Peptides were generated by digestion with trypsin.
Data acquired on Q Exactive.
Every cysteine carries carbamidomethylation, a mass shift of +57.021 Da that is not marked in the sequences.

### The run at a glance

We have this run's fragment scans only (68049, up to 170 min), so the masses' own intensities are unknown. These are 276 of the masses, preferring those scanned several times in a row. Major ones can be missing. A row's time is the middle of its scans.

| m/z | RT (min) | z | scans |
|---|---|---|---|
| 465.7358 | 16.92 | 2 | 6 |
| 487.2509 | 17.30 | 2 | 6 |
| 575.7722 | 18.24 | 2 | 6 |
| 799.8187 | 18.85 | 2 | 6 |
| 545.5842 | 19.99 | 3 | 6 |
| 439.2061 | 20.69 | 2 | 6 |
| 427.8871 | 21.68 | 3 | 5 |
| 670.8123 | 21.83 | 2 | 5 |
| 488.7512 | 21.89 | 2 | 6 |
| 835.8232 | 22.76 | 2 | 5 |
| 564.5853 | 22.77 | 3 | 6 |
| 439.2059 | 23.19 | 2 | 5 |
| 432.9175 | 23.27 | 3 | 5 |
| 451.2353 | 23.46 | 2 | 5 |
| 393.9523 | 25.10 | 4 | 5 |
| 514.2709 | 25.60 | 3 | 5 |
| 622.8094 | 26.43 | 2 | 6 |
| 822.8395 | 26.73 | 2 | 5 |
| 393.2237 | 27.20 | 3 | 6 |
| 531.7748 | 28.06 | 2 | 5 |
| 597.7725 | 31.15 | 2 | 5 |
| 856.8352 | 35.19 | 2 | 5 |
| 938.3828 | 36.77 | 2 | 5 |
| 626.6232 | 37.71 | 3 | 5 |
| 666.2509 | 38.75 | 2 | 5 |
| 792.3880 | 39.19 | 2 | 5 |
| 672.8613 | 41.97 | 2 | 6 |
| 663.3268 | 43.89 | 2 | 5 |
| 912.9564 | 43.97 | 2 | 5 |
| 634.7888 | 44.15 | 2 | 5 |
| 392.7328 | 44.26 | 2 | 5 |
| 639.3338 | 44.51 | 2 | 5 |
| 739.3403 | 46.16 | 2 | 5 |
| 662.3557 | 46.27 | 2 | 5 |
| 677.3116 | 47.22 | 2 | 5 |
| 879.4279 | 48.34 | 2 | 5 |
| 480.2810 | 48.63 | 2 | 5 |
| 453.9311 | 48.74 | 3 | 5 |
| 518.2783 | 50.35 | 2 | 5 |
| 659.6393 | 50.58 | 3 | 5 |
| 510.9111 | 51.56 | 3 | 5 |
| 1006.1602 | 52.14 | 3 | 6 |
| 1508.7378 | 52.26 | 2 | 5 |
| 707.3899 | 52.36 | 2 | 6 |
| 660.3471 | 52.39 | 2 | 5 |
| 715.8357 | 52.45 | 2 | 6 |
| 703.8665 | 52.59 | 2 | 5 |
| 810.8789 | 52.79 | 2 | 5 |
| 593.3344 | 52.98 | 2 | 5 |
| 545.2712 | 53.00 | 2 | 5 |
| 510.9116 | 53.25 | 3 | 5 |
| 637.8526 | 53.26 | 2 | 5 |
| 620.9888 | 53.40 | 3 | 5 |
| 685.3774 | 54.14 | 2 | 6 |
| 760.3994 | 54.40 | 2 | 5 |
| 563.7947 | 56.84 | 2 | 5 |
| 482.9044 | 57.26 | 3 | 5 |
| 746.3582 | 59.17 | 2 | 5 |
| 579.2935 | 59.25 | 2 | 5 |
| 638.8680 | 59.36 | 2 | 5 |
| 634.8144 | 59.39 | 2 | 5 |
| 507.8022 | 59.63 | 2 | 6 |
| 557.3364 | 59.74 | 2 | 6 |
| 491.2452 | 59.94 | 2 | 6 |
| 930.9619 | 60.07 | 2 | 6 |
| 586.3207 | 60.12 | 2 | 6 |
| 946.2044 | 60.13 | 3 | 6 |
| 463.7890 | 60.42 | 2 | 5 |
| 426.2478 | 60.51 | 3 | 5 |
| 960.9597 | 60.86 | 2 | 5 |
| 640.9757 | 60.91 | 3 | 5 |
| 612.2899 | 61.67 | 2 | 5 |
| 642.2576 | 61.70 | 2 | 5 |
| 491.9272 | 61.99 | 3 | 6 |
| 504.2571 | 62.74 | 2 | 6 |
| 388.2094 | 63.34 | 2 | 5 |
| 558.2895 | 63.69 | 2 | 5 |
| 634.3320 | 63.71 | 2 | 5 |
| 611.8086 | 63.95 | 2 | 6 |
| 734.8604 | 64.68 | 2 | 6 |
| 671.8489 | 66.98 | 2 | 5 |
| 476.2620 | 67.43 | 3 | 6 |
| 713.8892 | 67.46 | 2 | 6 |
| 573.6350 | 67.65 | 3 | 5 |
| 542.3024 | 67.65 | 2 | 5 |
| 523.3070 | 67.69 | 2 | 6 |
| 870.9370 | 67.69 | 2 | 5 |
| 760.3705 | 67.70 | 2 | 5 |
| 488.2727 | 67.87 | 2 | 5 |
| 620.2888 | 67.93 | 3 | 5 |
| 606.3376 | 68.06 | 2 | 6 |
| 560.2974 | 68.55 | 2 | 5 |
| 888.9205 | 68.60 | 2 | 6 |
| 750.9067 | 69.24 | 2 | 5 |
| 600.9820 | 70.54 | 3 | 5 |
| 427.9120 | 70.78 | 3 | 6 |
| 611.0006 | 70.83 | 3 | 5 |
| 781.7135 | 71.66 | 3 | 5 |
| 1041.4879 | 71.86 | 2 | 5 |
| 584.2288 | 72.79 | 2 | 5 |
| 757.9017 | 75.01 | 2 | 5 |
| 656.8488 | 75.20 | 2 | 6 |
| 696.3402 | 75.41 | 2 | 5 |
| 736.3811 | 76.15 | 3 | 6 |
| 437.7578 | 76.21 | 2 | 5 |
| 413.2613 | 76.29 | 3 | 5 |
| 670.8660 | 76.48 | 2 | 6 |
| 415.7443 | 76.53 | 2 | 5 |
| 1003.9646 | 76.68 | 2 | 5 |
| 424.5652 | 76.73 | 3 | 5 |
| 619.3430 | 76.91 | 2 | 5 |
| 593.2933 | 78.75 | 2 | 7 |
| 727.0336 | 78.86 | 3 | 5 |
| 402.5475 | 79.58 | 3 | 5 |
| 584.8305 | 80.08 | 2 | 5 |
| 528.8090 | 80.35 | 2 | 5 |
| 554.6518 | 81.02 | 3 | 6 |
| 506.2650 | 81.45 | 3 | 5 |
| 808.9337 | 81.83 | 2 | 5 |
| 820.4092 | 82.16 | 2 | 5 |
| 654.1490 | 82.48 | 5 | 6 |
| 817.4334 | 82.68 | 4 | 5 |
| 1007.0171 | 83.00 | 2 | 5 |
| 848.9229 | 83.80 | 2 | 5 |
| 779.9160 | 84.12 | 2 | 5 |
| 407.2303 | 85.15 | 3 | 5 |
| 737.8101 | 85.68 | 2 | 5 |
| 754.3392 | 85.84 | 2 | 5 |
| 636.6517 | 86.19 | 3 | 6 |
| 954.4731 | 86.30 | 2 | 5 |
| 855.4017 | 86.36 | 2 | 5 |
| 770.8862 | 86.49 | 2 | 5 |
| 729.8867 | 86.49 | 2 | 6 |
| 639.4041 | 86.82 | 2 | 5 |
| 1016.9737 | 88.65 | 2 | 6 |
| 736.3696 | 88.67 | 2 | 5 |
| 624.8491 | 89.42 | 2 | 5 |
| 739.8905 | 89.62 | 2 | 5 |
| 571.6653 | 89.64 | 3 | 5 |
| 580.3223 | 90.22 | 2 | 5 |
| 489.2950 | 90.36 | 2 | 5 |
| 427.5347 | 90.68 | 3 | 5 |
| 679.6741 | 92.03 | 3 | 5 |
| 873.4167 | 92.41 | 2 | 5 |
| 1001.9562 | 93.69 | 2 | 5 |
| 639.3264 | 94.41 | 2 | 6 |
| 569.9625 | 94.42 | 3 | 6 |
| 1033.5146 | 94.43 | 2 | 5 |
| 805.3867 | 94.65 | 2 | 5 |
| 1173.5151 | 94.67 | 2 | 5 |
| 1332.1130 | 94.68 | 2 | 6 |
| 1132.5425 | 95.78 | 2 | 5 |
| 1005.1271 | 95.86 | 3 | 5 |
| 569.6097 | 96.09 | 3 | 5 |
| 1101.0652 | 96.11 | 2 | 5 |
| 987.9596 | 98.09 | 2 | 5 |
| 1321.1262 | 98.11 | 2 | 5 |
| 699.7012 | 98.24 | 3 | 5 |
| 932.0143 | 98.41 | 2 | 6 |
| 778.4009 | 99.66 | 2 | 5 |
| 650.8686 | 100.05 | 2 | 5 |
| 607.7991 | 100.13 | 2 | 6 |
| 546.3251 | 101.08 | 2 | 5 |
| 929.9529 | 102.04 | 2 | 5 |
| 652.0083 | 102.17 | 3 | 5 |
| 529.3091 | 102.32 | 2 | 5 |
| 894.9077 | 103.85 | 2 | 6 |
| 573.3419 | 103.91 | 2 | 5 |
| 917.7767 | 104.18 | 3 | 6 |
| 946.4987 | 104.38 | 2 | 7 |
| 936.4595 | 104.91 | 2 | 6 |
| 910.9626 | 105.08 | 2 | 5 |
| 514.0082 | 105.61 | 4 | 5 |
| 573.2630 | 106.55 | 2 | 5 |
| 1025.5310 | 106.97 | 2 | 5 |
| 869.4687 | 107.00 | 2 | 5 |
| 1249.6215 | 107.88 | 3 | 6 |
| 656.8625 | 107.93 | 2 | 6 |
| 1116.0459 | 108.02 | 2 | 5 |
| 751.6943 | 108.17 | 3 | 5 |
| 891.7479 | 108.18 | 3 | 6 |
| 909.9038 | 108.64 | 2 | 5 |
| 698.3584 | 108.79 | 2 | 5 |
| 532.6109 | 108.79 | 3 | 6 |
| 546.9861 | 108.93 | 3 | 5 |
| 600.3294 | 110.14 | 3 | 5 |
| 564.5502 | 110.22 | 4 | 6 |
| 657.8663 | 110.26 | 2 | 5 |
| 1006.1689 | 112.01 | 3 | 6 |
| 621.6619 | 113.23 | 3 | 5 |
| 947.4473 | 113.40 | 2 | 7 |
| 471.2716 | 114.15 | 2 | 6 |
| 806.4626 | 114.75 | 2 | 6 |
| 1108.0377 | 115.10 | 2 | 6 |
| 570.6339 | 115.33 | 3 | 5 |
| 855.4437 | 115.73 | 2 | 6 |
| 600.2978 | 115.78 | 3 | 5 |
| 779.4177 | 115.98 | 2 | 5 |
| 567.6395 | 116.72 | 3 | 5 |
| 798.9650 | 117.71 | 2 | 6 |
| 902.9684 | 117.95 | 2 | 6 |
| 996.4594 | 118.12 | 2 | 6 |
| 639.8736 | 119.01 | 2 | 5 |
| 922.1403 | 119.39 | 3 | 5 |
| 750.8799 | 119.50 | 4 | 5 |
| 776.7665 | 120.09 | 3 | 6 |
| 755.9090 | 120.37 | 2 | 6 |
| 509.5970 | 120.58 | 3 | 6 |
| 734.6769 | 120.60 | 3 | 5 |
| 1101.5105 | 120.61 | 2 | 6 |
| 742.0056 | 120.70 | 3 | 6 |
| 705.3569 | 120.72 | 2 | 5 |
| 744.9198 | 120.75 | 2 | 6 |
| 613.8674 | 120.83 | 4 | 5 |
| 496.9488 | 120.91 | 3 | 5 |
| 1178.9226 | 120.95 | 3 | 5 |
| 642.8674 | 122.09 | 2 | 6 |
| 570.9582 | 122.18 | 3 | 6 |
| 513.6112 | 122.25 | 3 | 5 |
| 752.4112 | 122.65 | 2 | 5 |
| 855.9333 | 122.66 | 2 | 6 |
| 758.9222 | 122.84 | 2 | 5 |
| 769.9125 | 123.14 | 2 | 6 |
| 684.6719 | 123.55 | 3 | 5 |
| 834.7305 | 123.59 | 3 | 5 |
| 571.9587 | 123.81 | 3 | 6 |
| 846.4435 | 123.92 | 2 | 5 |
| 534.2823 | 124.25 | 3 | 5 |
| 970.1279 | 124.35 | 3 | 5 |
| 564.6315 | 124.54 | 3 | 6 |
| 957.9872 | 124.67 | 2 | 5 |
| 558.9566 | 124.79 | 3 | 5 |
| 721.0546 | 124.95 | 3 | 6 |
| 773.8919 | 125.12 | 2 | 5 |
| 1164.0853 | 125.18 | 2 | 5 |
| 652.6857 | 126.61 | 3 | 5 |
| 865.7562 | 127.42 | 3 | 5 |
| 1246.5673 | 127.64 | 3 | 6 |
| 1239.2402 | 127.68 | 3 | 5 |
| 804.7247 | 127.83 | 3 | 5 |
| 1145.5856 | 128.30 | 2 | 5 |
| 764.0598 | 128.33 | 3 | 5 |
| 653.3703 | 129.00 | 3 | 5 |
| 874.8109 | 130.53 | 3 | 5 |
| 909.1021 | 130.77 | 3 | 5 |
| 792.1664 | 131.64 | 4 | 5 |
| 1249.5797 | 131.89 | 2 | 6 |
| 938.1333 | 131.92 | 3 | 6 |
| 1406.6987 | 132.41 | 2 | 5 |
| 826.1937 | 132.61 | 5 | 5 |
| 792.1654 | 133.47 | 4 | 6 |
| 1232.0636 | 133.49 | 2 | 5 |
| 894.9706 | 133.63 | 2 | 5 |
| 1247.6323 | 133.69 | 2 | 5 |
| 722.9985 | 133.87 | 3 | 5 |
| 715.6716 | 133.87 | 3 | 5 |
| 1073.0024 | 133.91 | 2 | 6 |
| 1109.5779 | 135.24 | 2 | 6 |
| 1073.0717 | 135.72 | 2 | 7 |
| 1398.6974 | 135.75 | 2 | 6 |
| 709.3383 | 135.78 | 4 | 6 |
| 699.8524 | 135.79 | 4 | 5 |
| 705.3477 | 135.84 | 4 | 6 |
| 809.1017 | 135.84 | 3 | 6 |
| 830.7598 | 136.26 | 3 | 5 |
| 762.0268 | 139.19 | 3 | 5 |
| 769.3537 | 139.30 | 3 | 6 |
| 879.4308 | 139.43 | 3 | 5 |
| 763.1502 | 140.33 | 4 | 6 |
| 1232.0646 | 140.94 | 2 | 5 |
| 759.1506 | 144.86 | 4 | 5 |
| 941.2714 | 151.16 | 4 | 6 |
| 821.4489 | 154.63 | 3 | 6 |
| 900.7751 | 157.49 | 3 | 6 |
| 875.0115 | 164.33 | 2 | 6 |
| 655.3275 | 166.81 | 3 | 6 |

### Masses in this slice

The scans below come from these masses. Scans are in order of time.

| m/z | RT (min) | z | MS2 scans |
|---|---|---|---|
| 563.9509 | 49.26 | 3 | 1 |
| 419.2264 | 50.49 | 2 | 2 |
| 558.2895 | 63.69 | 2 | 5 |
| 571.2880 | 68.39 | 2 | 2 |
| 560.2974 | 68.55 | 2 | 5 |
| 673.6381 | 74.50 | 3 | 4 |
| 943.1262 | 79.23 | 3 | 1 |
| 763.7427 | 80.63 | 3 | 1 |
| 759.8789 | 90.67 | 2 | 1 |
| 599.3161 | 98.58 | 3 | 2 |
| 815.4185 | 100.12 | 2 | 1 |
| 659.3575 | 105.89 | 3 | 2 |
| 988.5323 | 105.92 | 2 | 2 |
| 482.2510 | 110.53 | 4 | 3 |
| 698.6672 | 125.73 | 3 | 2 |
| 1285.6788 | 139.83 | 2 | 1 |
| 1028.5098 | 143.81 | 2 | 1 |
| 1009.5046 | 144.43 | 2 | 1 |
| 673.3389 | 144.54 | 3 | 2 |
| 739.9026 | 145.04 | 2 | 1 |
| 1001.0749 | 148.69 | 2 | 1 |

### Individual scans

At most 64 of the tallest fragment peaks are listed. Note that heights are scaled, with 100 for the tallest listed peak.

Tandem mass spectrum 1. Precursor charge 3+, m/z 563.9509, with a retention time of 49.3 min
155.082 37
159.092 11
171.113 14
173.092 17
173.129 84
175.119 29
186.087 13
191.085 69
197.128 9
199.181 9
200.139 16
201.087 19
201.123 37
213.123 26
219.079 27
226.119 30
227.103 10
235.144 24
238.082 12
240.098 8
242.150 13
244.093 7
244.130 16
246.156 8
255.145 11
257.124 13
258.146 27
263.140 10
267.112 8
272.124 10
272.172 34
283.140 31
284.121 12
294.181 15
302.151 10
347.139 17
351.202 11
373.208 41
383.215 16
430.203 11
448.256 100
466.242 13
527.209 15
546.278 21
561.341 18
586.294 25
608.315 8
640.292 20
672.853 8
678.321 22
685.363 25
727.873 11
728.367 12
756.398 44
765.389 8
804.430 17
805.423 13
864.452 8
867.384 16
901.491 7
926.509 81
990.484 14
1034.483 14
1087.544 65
Fragment assignments:
b2-CH4SO	155.082
a2	191.085
b2	219.079
internal GEG	244.093
internal AQG	257.124
b3-CH4SO	283.140
y2	294.181
b6++	302.151
b3	347.139
y3	351.202
y4	448.256
internal PGEGGE	527.209
y5	561.341
y12++	608.315
y15-NH3++	727.873
y8	804.430
y10	990.484
y11	1087.544
Putative IDs:
  M(+15.99)AQGAKPGEGGELPGFK | 99%

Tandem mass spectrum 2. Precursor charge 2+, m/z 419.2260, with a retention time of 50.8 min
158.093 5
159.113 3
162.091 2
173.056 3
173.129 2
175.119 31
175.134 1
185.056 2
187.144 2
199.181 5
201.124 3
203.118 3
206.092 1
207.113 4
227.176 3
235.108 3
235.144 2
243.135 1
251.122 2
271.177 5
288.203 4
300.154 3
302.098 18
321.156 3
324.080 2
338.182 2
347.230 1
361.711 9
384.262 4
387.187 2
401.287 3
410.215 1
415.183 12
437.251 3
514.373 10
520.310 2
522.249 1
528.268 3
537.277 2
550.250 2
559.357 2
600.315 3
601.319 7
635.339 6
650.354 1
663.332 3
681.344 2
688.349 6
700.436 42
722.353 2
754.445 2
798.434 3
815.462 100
Fragment assignments:
y1-NH3	158.093
y1	175.119
y2-NH3	271.177
y2	288.203
internal GEI	300.154
b3	324.080
y3-NH3	384.262
y3	401.287
y4	514.373
b5	550.250
a6	635.339
b6	663.332
y6	700.436
Putative IDs:
  DGEIILR, carrying a sodium ion in place of a proton (+21.982 Da) at an undetermined site | 90%

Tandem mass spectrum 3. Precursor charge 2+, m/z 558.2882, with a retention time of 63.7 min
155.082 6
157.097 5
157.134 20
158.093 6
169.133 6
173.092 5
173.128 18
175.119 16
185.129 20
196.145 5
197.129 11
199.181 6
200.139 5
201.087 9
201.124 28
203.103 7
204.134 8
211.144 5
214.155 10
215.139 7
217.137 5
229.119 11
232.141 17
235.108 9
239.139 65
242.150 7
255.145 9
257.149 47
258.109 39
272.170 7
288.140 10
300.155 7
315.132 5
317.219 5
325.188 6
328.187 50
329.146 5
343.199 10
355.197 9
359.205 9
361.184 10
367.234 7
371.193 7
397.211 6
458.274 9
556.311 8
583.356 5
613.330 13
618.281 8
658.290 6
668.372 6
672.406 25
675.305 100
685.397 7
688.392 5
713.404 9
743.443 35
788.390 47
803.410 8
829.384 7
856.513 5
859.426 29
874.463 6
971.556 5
Fragment assignments:
internal IA-CO	157.134
y1-NH3	158.093
y1	175.119
internal IA	185.129
y2	232.141
b2-H2O	239.139
internal AIG	242.150
b2	257.149
internal QE	258.109
internal GQE	315.132
b3	328.187
y3	361.184
y5	618.281
y6	675.305
y7	788.390
y8	859.426
Putative IDs:
  (+42.01)-TIAIGQEEGR | 99%

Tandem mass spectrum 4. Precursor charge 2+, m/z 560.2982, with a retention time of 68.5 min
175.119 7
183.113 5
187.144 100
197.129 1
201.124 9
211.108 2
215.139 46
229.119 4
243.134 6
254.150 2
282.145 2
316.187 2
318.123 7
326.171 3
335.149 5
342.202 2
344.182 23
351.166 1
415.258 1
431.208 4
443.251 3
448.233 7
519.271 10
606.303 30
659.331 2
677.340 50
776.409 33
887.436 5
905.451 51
Fragment assignments:
y1	175.119
a2	187.144
b2-H2O	197.129
internal EV-CO	201.124
internal EV-H2O	211.108
b2	215.139
internal EV	229.119
internal LE	243.134
a3	316.187
y2-NH3	318.123
b3-H2O	326.171
y2	335.149
internal LEV	342.202
b3	344.182
a4	415.258
y3-NH3	431.208
b4	443.251
y3	448.233
y4	519.271
y5	606.303
y6-H2O	659.331
y6	677.340
y7	776.409
y8-H2O	887.436
y8	905.451
Putative IDs:
  TLEVASALCR | 99%

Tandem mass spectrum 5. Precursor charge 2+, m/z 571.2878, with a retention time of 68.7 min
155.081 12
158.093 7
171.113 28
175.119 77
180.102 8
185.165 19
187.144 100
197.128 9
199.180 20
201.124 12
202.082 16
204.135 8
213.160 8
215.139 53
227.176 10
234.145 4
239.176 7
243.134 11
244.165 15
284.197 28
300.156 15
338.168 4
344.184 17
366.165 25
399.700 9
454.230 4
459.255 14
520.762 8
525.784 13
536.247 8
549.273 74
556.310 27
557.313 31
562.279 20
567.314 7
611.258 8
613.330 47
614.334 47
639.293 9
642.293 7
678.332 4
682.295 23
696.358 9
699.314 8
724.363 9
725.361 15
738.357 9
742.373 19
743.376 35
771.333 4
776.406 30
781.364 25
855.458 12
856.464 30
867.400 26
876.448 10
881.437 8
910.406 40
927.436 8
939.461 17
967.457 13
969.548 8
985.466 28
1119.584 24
Fragment assignments:
y1-NH3	158.093
y1	175.119
a2	187.144
b2-H2O	197.128
b2	215.139
a3	338.168
b3	366.165
y9++	520.762
prec-H2O++	562.279
y7	776.406
y8-NH3	910.406
y8	927.436
a9	939.461
b9	967.457
Putative IDs:
  TLEVASALCR and a sodium ion in place of a proton (+21.982 Da), position not fixed by the fragments | 30%

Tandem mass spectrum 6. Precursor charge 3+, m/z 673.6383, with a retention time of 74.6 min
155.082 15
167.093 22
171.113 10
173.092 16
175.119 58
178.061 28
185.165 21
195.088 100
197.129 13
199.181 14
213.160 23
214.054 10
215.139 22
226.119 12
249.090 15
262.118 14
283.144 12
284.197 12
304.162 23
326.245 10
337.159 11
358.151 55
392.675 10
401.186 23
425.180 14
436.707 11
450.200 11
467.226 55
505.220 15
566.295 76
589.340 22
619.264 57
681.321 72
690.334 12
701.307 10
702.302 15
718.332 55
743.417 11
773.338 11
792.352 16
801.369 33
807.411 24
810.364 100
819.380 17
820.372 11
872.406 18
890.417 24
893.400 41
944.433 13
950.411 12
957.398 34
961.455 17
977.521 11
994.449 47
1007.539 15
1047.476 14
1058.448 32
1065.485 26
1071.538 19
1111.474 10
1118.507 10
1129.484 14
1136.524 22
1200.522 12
Fragment assignments: no ion series assigned
Putative IDs: no confident match

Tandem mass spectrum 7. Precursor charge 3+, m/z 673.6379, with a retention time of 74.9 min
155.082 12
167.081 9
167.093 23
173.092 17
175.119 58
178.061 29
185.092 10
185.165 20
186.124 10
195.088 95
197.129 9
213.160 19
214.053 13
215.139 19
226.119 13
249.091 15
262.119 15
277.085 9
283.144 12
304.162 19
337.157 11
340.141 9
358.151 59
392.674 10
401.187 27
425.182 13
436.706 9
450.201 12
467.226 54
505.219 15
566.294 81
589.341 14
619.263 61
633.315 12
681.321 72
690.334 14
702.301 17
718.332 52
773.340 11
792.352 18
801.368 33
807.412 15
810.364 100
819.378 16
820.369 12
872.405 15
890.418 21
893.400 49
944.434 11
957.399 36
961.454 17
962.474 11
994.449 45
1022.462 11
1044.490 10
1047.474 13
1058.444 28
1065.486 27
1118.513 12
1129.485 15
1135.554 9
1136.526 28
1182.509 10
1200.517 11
Fragment assignments: no ion series assigned
Putative IDs: no reliable match

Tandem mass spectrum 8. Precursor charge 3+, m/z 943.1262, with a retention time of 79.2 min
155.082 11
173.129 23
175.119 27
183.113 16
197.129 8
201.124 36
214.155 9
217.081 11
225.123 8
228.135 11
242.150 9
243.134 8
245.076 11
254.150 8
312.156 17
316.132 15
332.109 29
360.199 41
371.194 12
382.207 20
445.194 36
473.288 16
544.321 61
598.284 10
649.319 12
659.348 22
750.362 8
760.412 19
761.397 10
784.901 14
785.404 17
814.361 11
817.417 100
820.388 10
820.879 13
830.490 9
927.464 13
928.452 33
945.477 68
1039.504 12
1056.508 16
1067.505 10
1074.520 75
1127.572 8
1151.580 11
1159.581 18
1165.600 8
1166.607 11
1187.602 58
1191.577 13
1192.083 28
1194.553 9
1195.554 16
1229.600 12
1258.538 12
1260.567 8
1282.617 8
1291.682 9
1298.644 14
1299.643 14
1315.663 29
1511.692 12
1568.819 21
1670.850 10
Fragment assignments:
a2	173.129
y1	175.119
b2-H2O	183.113
b2	201.124
b3-H2O	312.156
y3	360.199
b4	445.194
y4	473.288
y22++	1192.083
Putative IDs:
  LSEDPSMIHMTPGVQLEEGTDSLGQR | 55%
  QAAGDMRLMNPVSLVENHSACRTNR | 15%
Another sequence also explains some of the peaks.

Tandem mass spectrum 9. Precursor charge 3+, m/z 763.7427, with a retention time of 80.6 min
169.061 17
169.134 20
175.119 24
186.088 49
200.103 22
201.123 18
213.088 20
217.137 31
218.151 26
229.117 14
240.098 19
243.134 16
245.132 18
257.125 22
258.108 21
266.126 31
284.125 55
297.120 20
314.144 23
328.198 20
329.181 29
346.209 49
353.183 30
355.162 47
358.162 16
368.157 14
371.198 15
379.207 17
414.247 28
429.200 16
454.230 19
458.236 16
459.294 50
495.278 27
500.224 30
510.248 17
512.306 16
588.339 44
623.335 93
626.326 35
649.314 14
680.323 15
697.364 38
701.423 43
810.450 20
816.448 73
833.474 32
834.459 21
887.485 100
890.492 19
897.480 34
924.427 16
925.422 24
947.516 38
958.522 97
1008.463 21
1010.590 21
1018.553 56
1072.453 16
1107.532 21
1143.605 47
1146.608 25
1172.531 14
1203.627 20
Fragment assignments:
internal QG	186.088
internal AQ	200.103
y2-NH3	201.123
a2	217.137
y2	218.151
internal DI	229.117
internal IE	243.134
b2	245.132
internal GAQ	257.125
internal AAD	258.108
internal HQ	266.126
internal QGQ	314.144
y3-H2O	328.198
y3-NH3	329.181
y3	346.209
internal DIE	358.162
internal IHQ	379.207
internal ADIE	429.200
y4	459.294
b4	495.278
internal MIHQ	510.248
y5	588.339
b5	623.335
y6	701.423
y7	816.448
b7	833.474
y8	887.485
b8	890.492
b9	947.516
y9	958.522
b10	1018.553
y11	1143.605
b11	1146.608
b12	1203.627
Putative IDs:
  IMIHQPLGGAQGQAADIEIQAK | 99%

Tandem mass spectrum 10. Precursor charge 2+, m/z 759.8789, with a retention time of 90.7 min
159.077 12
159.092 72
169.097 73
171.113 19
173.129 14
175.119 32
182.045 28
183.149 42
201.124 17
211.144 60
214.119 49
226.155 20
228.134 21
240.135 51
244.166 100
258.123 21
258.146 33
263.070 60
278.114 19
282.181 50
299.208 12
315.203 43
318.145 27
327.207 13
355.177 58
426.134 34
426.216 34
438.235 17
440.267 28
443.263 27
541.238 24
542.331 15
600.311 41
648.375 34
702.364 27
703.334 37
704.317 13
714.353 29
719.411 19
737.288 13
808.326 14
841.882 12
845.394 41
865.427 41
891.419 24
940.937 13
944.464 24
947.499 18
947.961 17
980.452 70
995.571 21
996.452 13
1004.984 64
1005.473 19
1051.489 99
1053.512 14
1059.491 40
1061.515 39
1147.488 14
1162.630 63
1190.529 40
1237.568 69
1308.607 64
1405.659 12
Fragment assignments:
imm W	159.092
a2	183.149
b2	211.144
y2-H2O	226.155
y2	244.166
b3	282.181
y3	315.203
internal PAW	355.177
internal PAWA	426.216
y4	443.263
internal PAWAN(+0.98)	541.238
y5	542.331
y6	702.364
y12++	703.334
y7	865.427
y8	980.452
y9	1051.489
y10	1237.568
y11	1308.607
y12	1405.659
Putative IDs:
  IPAWAN(+0.98)YCVQAPK | 99%

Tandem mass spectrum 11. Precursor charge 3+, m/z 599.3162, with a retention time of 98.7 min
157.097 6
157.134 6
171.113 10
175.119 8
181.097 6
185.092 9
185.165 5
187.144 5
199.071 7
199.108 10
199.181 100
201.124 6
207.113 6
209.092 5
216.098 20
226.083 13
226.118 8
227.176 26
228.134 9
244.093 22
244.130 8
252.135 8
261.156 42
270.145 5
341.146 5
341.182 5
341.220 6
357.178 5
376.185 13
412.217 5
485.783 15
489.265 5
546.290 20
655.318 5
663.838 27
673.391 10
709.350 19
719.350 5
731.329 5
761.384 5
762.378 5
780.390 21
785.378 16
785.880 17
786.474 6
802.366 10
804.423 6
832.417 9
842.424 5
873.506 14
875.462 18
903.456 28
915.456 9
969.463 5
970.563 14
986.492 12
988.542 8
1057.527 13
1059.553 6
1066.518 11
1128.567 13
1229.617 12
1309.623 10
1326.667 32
Fragment assignments: no ion series assigned
Putative IDs: unknown

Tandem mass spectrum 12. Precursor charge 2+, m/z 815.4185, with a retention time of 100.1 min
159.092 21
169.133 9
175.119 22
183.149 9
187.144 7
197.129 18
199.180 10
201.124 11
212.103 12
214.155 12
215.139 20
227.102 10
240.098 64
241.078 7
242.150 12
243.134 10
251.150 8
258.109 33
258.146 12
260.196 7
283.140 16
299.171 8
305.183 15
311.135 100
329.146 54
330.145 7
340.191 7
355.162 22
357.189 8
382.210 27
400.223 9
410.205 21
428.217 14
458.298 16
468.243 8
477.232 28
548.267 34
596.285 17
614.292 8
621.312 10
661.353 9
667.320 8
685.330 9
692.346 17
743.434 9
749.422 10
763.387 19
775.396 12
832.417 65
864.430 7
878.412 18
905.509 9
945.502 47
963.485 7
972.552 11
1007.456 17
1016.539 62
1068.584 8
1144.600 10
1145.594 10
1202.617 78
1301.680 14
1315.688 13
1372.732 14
Fragment assignments:
imm W	159.092
y2-NH3	201.124
b2-H2O	240.098
internal ALG	242.150
b2	258.109
internal QAV	299.171
y3	305.183
b3-H2O	311.135
b3	329.146
a4	400.223
b4-H2O	410.205
b4	428.217
y5	477.232
y6	548.267
b5-H2O	596.285
b5	614.292
y7	661.353
b6-H2O	667.320
b6	685.330
y8	775.396
y9	832.417
y10	945.502
y11	1016.539
y12	1202.617
y13	1301.680
y14	1372.732
Putative IDs:
  EQAVWALGNIAGDSAK | 99%

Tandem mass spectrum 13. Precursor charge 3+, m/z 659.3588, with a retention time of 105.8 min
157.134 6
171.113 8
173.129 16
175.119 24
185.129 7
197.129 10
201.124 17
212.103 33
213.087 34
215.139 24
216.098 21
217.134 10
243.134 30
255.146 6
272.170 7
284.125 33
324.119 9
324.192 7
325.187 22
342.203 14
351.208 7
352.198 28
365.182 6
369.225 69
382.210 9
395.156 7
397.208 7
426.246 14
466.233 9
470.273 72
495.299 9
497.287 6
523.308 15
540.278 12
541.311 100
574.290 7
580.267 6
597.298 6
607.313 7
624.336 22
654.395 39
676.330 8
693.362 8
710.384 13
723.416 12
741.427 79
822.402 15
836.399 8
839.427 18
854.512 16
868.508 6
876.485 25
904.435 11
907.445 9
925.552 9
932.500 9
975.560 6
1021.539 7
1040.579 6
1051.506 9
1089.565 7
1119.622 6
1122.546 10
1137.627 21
Fragment assignments:
internal AL-CO	157.134
internal LG	171.113
internal LS-CO	173.129
y1	175.119
internal AL	185.129
internal LS	201.124
internal NP	212.103
internal PD	213.087
internal LE-CO	215.139
b2	216.098
internal LE	243.134
y2-NH3	255.146
y2	272.170
internal PDA	284.125
internal PNL	325.187
y3-NH3	352.198
y3	369.225
internal PNLG	382.210
internal GLEP	397.208
y4	470.273
b5	540.278
y5	541.311
b6	597.298
internal PNLGLE	624.336
y6	654.395
b7-NH3	693.362
b7	710.384
y7-H2O	723.416
y7	741.427
b8-NH3	822.402
b8	839.427
y8	854.512
y9	925.552
y10	1040.579
b10	1051.506
y11-H2O	1119.622
b11	1122.546
y11	1137.627
Putative IDs:
  TNPNLGLEPDALSLATPPR | 99%

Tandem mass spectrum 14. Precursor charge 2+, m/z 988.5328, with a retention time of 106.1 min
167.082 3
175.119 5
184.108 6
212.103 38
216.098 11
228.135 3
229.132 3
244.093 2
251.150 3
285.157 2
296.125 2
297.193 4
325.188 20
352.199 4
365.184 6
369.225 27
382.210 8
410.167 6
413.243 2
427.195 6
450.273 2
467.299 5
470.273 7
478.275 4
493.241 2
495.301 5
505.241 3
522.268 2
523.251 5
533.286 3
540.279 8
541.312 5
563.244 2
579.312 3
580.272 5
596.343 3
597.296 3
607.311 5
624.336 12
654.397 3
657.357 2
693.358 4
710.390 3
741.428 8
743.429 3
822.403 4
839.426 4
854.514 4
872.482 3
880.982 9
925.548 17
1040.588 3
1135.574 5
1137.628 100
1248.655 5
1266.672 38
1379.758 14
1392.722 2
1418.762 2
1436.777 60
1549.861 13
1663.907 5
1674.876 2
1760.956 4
Same neutral mass as scan 13, in a different charge state and at about the same time. Shared peaks include that scan's y3, y4, y5, y6, y7, y8, y9 and y11.
Fragment assignments:
y1	175.119
internal NP-CO	184.108
internal NP	212.103
b2	216.098
internal NL	228.135
a3	285.157
b3-NH3	296.125
internal PNL	325.188
y3-NH3	352.199
y3	369.225
internal PNLG	382.210
b4-NH3	410.167
internal LGLE	413.243
b4	427.195
y4	470.273
b5-H2O	522.268
b5-NH3	523.251
b5	540.279
y5	541.312
b6-NH3	580.272
b6	597.296
internal PNLGLE	624.336
y6	654.397
b7-NH3	693.358
b7	710.390
y7	741.428
b8-NH3	822.403
b8	839.426
y8	854.514
y17++	880.982
y9	925.548
y11	1137.628
y12-H2O	1248.655
y12	1266.672
y13	1379.758
y14-H2O	1418.762
y14	1436.777
y15	1549.861
y16	1663.907
y17	1760.956
Putative IDs:
  TNPNLGLEPDALSLATPPR | 98%

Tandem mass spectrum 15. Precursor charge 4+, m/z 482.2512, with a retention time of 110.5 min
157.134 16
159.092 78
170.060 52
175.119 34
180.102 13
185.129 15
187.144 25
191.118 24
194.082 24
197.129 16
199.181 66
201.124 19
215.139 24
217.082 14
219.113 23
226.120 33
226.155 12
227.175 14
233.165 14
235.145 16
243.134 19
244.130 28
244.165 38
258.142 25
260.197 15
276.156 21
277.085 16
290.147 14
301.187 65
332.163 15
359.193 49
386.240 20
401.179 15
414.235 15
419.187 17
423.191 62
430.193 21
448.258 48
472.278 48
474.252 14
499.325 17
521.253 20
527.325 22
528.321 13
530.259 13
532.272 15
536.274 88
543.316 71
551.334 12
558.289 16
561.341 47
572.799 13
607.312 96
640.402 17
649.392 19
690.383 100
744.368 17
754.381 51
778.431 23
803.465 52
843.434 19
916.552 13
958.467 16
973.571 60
Fragment assignments: no ion series assigned
Putative IDs: no reliable match

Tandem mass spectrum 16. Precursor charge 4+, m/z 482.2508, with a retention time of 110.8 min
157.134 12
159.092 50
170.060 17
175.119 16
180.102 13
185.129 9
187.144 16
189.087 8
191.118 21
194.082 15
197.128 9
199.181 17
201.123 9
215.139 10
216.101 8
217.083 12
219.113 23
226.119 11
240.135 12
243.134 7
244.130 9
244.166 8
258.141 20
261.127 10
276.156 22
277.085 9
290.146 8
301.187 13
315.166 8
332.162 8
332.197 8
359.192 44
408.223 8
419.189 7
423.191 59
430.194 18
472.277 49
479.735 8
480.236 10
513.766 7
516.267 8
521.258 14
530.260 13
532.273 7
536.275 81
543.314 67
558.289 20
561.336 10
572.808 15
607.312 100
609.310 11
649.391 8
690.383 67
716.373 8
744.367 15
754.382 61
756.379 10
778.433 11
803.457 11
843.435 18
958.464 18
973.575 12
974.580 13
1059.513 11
Fragment assignments:
imm W	159.092
y2	276.156
b3	315.166
internal SLM	332.162
b4	430.194
b8++	479.735
b8++ iso1	480.236
b9-H2O++	521.258
b9++	530.260
b5	558.289
y5	607.312
a6	716.373
b6	744.367
y6	754.382
b7	843.435
b8	958.464
b9	1059.513
Putative IDs:
  KGD(+14.02)DKWVDTIFSLMEK | 50%
  K(+14.02)GDDKWVDTIFSLMEK | 30%
  KGDD(+14.02)KWVDTIFSLMEK | 10%
The fragments leave the site open.

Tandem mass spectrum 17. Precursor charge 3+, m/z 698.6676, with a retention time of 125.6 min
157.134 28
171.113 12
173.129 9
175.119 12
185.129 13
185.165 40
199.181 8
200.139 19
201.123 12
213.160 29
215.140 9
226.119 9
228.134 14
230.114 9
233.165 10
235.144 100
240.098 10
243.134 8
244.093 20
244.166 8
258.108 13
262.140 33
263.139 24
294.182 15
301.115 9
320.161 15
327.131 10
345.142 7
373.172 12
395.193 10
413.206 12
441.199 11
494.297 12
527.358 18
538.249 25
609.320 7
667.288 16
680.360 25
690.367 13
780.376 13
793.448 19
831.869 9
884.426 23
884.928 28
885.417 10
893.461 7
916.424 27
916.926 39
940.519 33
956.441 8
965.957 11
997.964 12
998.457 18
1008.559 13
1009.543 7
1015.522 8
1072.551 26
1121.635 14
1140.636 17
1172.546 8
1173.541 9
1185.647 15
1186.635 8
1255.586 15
Fragment assignments:
a2	235.144
y2	262.140
b2	263.139
b3	320.161
y3-H2O	373.172
y4	538.249
y5	667.288
y6	780.376
y16-CH4SO++	884.426
y16-CH4SO++ iso1	884.928
y7	893.461
y16++	916.424
y16++ iso1	916.926
y17-CH4SO++	965.957
y17++	997.964
y17++ iso1	998.457
y10	1172.546
y10 iso1	1173.541
y11-CH4SO	1255.586
Putative IDs:
  VYGLDQVM(+15.99)AGELLEFEDK, carrying a sodium ion in place of a proton (+21.982 Da) at an undetermined site | 90%

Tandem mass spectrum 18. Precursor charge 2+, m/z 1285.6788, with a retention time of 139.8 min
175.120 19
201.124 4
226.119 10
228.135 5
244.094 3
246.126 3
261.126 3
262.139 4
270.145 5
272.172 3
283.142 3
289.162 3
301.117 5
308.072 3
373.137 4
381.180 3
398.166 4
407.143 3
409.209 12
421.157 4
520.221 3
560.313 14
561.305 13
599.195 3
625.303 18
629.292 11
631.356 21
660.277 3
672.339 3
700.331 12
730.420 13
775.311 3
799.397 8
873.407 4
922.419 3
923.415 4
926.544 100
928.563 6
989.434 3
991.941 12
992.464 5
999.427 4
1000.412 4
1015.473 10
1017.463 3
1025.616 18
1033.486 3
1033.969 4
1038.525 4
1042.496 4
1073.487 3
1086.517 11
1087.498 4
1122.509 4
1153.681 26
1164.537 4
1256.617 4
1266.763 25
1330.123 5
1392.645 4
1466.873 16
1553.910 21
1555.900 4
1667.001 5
Fragment assignments:
y1	175.120
internal LS	201.124
internal QV	228.135
internal DQ	244.094
b3-H2O	270.145
y2	289.162
internal EDQ	373.137
b6	660.277
b7	775.311
y9	926.544
b9-H2O	999.427
b9-NH3	1000.412
y10	1025.616
y11	1153.681
y12	1266.763
y14	1466.873
y15	1553.910
y16	1667.001
Putative IDs:
  TSVEDQDELSSLLQVPIVAGTVNR | 90%

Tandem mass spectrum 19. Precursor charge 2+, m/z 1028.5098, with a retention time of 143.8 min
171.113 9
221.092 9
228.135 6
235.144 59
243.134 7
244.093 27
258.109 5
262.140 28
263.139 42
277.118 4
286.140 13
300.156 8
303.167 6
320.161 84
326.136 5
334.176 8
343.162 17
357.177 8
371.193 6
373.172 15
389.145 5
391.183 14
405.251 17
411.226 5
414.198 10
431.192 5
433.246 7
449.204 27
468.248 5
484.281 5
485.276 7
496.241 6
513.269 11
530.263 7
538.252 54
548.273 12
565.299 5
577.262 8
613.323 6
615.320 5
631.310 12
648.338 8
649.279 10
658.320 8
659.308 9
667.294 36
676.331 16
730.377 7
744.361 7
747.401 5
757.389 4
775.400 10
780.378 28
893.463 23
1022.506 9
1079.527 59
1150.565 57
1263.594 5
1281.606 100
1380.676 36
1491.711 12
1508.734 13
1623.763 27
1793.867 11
Relative to scan 17, this peptide measures about 37.98 Da lighter. Shared peaks include scan 17's b2, b3, y2, y4, y5, y6 and y7.
Fragment assignments:
internal GL	171.113
internal YG	221.092
internal QV	228.135
a2	235.144
internal EL	243.134
internal DQ	244.093
internal AGE	258.109
y2	262.140
b2	263.139
internal EF	277.118
internal GLD	286.140
internal GEL	300.156
b3	320.161
internal YGL	334.176
internal DQV	343.162
internal LDQ	357.177
internal AGEL	371.193
y3-H2O	373.172
y3	391.183
a4	405.251
internal GLDQ	414.198
b4	433.246
internal YGLD	449.204
b5-H2O	530.263
y4	538.252
b5	548.273
a6	648.338
y5-H2O	649.279
b6-H2O	658.320
b6-NH3	659.308
y5	667.294
b6	676.331
a7	747.401
b7-H2O	757.389
b7	775.400
y6	780.378
y7	893.463
y8	1022.506
y9	1079.527
y10	1150.565
y11-H2O	1263.594
y11	1281.606
y12	1380.676
y13-NH3	1491.711
y13	1508.734
y14	1623.763
y16	1793.867
Putative IDs:
  VYGLDQVMAGELLEFEDK | 99%

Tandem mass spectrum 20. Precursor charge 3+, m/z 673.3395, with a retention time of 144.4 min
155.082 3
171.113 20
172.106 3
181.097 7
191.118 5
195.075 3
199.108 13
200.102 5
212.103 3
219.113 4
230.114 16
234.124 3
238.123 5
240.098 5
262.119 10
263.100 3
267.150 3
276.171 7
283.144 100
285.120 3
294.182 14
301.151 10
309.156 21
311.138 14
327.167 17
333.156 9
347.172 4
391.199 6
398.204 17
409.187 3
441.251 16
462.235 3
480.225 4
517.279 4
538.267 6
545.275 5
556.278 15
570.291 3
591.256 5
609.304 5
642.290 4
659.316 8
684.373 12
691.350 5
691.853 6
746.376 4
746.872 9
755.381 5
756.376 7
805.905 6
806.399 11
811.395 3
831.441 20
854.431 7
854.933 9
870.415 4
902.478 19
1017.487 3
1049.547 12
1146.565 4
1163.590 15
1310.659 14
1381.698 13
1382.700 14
Fragment assignments:
internal PT-CO	171.113
internal QA-CO	172.106
internal PT-H2O	181.097
internal AF-CO	191.118
internal PT	199.108
internal QA	200.102
internal TQ-H2O	212.103
internal AF	219.113
internal TQ	230.114
internal FN-CO	234.124
internal FN	262.119
y2-H2O	276.171
a2	283.144
y2	294.182
internal TQA	301.151
internal PTQ-H2O	309.156
b2	311.138
internal PTQ	327.167
internal AFN	333.156
internal QAF	347.172
internal FKD	391.199
internal PTQA	398.204
internal FNF	409.187
y3	441.251
internal AFKD	462.235
internal AFNF	480.225
y4-H2O	538.267
internal PTQAF	545.275
y4	556.278
internal PTQAFN	659.316
y5	684.373
y11++	691.350
y11++ iso1	691.853
y12-H2O++	746.376
y12-NH3++	746.872
y12++	755.381
y13++	805.905
y6	831.441
y14++	854.431
y14++ iso1	854.933
y7	902.478
y8	1049.547
y9-NH3	1146.565
y9	1163.590
y10	1310.659
y11	1381.698
y11 iso1	1382.700
Putative IDs:
  YFPTQAFNFAFKDFFK | 99%

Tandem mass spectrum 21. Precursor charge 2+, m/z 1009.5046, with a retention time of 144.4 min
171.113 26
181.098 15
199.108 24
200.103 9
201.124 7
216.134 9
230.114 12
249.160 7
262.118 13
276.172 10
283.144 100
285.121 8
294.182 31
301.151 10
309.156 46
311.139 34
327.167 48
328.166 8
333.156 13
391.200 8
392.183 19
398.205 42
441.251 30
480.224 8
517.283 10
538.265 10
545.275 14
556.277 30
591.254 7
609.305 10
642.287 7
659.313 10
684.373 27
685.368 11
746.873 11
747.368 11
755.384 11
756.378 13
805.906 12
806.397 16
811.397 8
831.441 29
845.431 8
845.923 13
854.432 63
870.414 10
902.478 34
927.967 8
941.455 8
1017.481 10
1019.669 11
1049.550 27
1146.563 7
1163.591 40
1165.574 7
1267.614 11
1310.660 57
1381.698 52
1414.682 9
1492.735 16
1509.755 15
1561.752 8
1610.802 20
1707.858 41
Same neutral mass as scan 20, in a different charge state and at about the same time. Shared peaks include that scan's y7, y8, y9, y10, y11, y12++, y13++ and y14++.
Fragment assignments:
internal PT-CO	171.113
internal PT-H2O	181.098
internal PT	199.108
internal QA	200.103
internal TQ	230.114
internal FN	262.118
y2-H2O	276.172
a2	283.144
y2	294.182
internal TQA	301.151
internal PTQ-H2O	309.156
b2	311.139
internal PTQ	327.167
internal AFN	333.156
internal FKD	391.200
internal PTQA	398.205
y3	441.251
internal AFNF	480.224
y4-H2O	538.265
internal PTQAF	545.275
y4	556.277
internal PTQAFN	659.313
y5	684.373
y12-NH3++	746.873
y12-NH3++ iso1	747.368
y12++	755.384
y13++	805.906
y6	831.441
y14-H2O++	845.431
y14-NH3++	845.923
y14++	854.432
y7	902.478
y15++	927.967
y8	1049.550
y9-NH3	1146.563
y9	1163.591
y10	1310.660
y11	1381.698
y12-NH3	1492.735
y12	1509.755
y13	1610.802
y14	1707.858
Putative IDs:
  YFPTQAFNFAFKDFFK | 99%

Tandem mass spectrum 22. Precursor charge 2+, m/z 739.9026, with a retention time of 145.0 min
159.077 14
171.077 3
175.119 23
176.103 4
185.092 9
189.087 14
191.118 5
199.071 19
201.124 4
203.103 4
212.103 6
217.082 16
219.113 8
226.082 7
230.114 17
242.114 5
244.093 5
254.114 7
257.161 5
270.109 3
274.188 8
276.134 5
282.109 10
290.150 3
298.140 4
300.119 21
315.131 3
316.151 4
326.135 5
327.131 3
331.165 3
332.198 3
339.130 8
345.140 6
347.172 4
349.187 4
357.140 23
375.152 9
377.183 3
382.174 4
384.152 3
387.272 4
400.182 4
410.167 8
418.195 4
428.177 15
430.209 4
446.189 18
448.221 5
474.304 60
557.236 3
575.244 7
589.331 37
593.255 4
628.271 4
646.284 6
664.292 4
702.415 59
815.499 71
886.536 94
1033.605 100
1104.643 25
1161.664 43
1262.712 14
Fragment assignments:
internal TG	159.077
y1	175.119
internal TT-H2O	185.092
a2	189.087
internal AF-CO	191.118
b2-H2O	199.071
internal SL	201.124
internal TT	203.103
internal TGA-H2O	212.103
b2	217.082
internal AF	219.113
internal TGA	230.114
y2-NH3	257.161
y2	274.188
internal GAF	276.134
internal AFA	290.150
internal IDS-H2O	298.140
b3-H2O	300.119
internal IDS	316.151
internal FAL	332.198
internal GAFA	347.172
b4-H2O	357.140
b4	375.152
internal TGAF	377.183
y3	387.272
a5	418.195
b5-H2O	428.177
b5	446.189
y4	474.304
b6-H2O	575.244
y5	589.331
b6	593.255
b7-H2O	646.284
b7	664.292
y6	702.415
y7	815.499
y8	886.536
y9	1033.605
y10	1104.643
y11	1161.664
y12	1262.712
Putative IDs:
  DTTGAFALIDSLVR | 99%

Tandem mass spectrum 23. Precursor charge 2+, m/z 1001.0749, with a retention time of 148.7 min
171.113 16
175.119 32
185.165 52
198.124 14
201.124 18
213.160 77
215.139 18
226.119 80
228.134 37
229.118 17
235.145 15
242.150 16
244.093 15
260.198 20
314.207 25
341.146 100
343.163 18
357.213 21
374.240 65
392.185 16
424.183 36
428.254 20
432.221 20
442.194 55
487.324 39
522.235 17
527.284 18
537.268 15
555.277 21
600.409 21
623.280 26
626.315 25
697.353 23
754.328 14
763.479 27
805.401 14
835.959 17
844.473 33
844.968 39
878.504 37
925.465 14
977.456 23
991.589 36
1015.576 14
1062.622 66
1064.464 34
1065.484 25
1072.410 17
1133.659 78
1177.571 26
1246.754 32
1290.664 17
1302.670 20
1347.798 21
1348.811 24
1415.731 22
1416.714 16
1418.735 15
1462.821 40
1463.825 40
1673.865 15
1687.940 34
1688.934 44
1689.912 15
Fragment assignments:
a2	185.165
b2	213.160
y2	260.198
b3	314.207
internal PQD	341.146
y3-NH3	357.213
y3	374.240
internal IDY	392.185
internal TPQD	442.194
y4	487.324
internal PQDTL	555.277
y5	600.409
internal PQDTLA	626.315
y6	763.479
y15-NH3++	835.959
y15++	844.473
y15++ iso1	844.968
y7	878.504
y8	991.589
y9	1062.622
y10	1133.659
y11	1246.754
y12	1347.798
y12 iso1	1348.811
y13	1462.821
y13 iso1	1463.825
y15	1687.940
y15 iso1	1688.934
Putative IDs:
  VLTPQDTLAAIDYLINLK | 99%

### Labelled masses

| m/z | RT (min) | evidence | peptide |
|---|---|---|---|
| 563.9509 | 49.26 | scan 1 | M(+15.99)AQGAKPGEGGELPGFK |
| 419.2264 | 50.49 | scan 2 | DGEIILR with a sodium ion in place of a proton (+21.982 Da); the site is not settled |
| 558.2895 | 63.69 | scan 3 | (+42.01)-TIAIGQEEGR |
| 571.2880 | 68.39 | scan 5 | TLEVASALCR + a sodium ion in place of a proton (+21.982 Da) (site open) (only a guess) |
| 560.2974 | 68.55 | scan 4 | TLEVASALCR |
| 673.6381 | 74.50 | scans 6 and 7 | no label |
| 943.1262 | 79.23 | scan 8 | LSEDPSMIHMTPGVQLEEGTDSLGQR (uncertain) |
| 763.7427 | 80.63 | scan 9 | IMIHQPLGGAQGQAADIEIQAK |
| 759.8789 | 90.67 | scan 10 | IPAWAN(+0.98)YCVQAPK |
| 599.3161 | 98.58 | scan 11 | no label |
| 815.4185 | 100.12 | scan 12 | EQAVWALGNIAGDSAK |
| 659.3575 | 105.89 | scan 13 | TNPNLGLEPDALSLATPPR |
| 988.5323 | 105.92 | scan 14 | TNPNLGLEPDALSLATPPR |
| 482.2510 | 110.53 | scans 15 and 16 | KGD(+14.02)DKWVDTIFSLMEK (site uncertain) |
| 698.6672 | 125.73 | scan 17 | VYGLDQVM(+15.99)AGELLEFEDK plus a sodium ion in place of a proton (+21.982 Da), site not determined |
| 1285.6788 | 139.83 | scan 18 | TSVEDQDELSSLLQVPIVAGTVNR |
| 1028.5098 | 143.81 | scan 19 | VYGLDQVMAGELLEFEDK |
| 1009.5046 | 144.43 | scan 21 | YFPTQAFNFAFKDFFK |
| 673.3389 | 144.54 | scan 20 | YFPTQAFNFAFKDFFK |
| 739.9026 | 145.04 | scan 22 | DTTGAFALIDSLVR |
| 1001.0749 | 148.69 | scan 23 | VLTPQDTLAAIDYLINLK |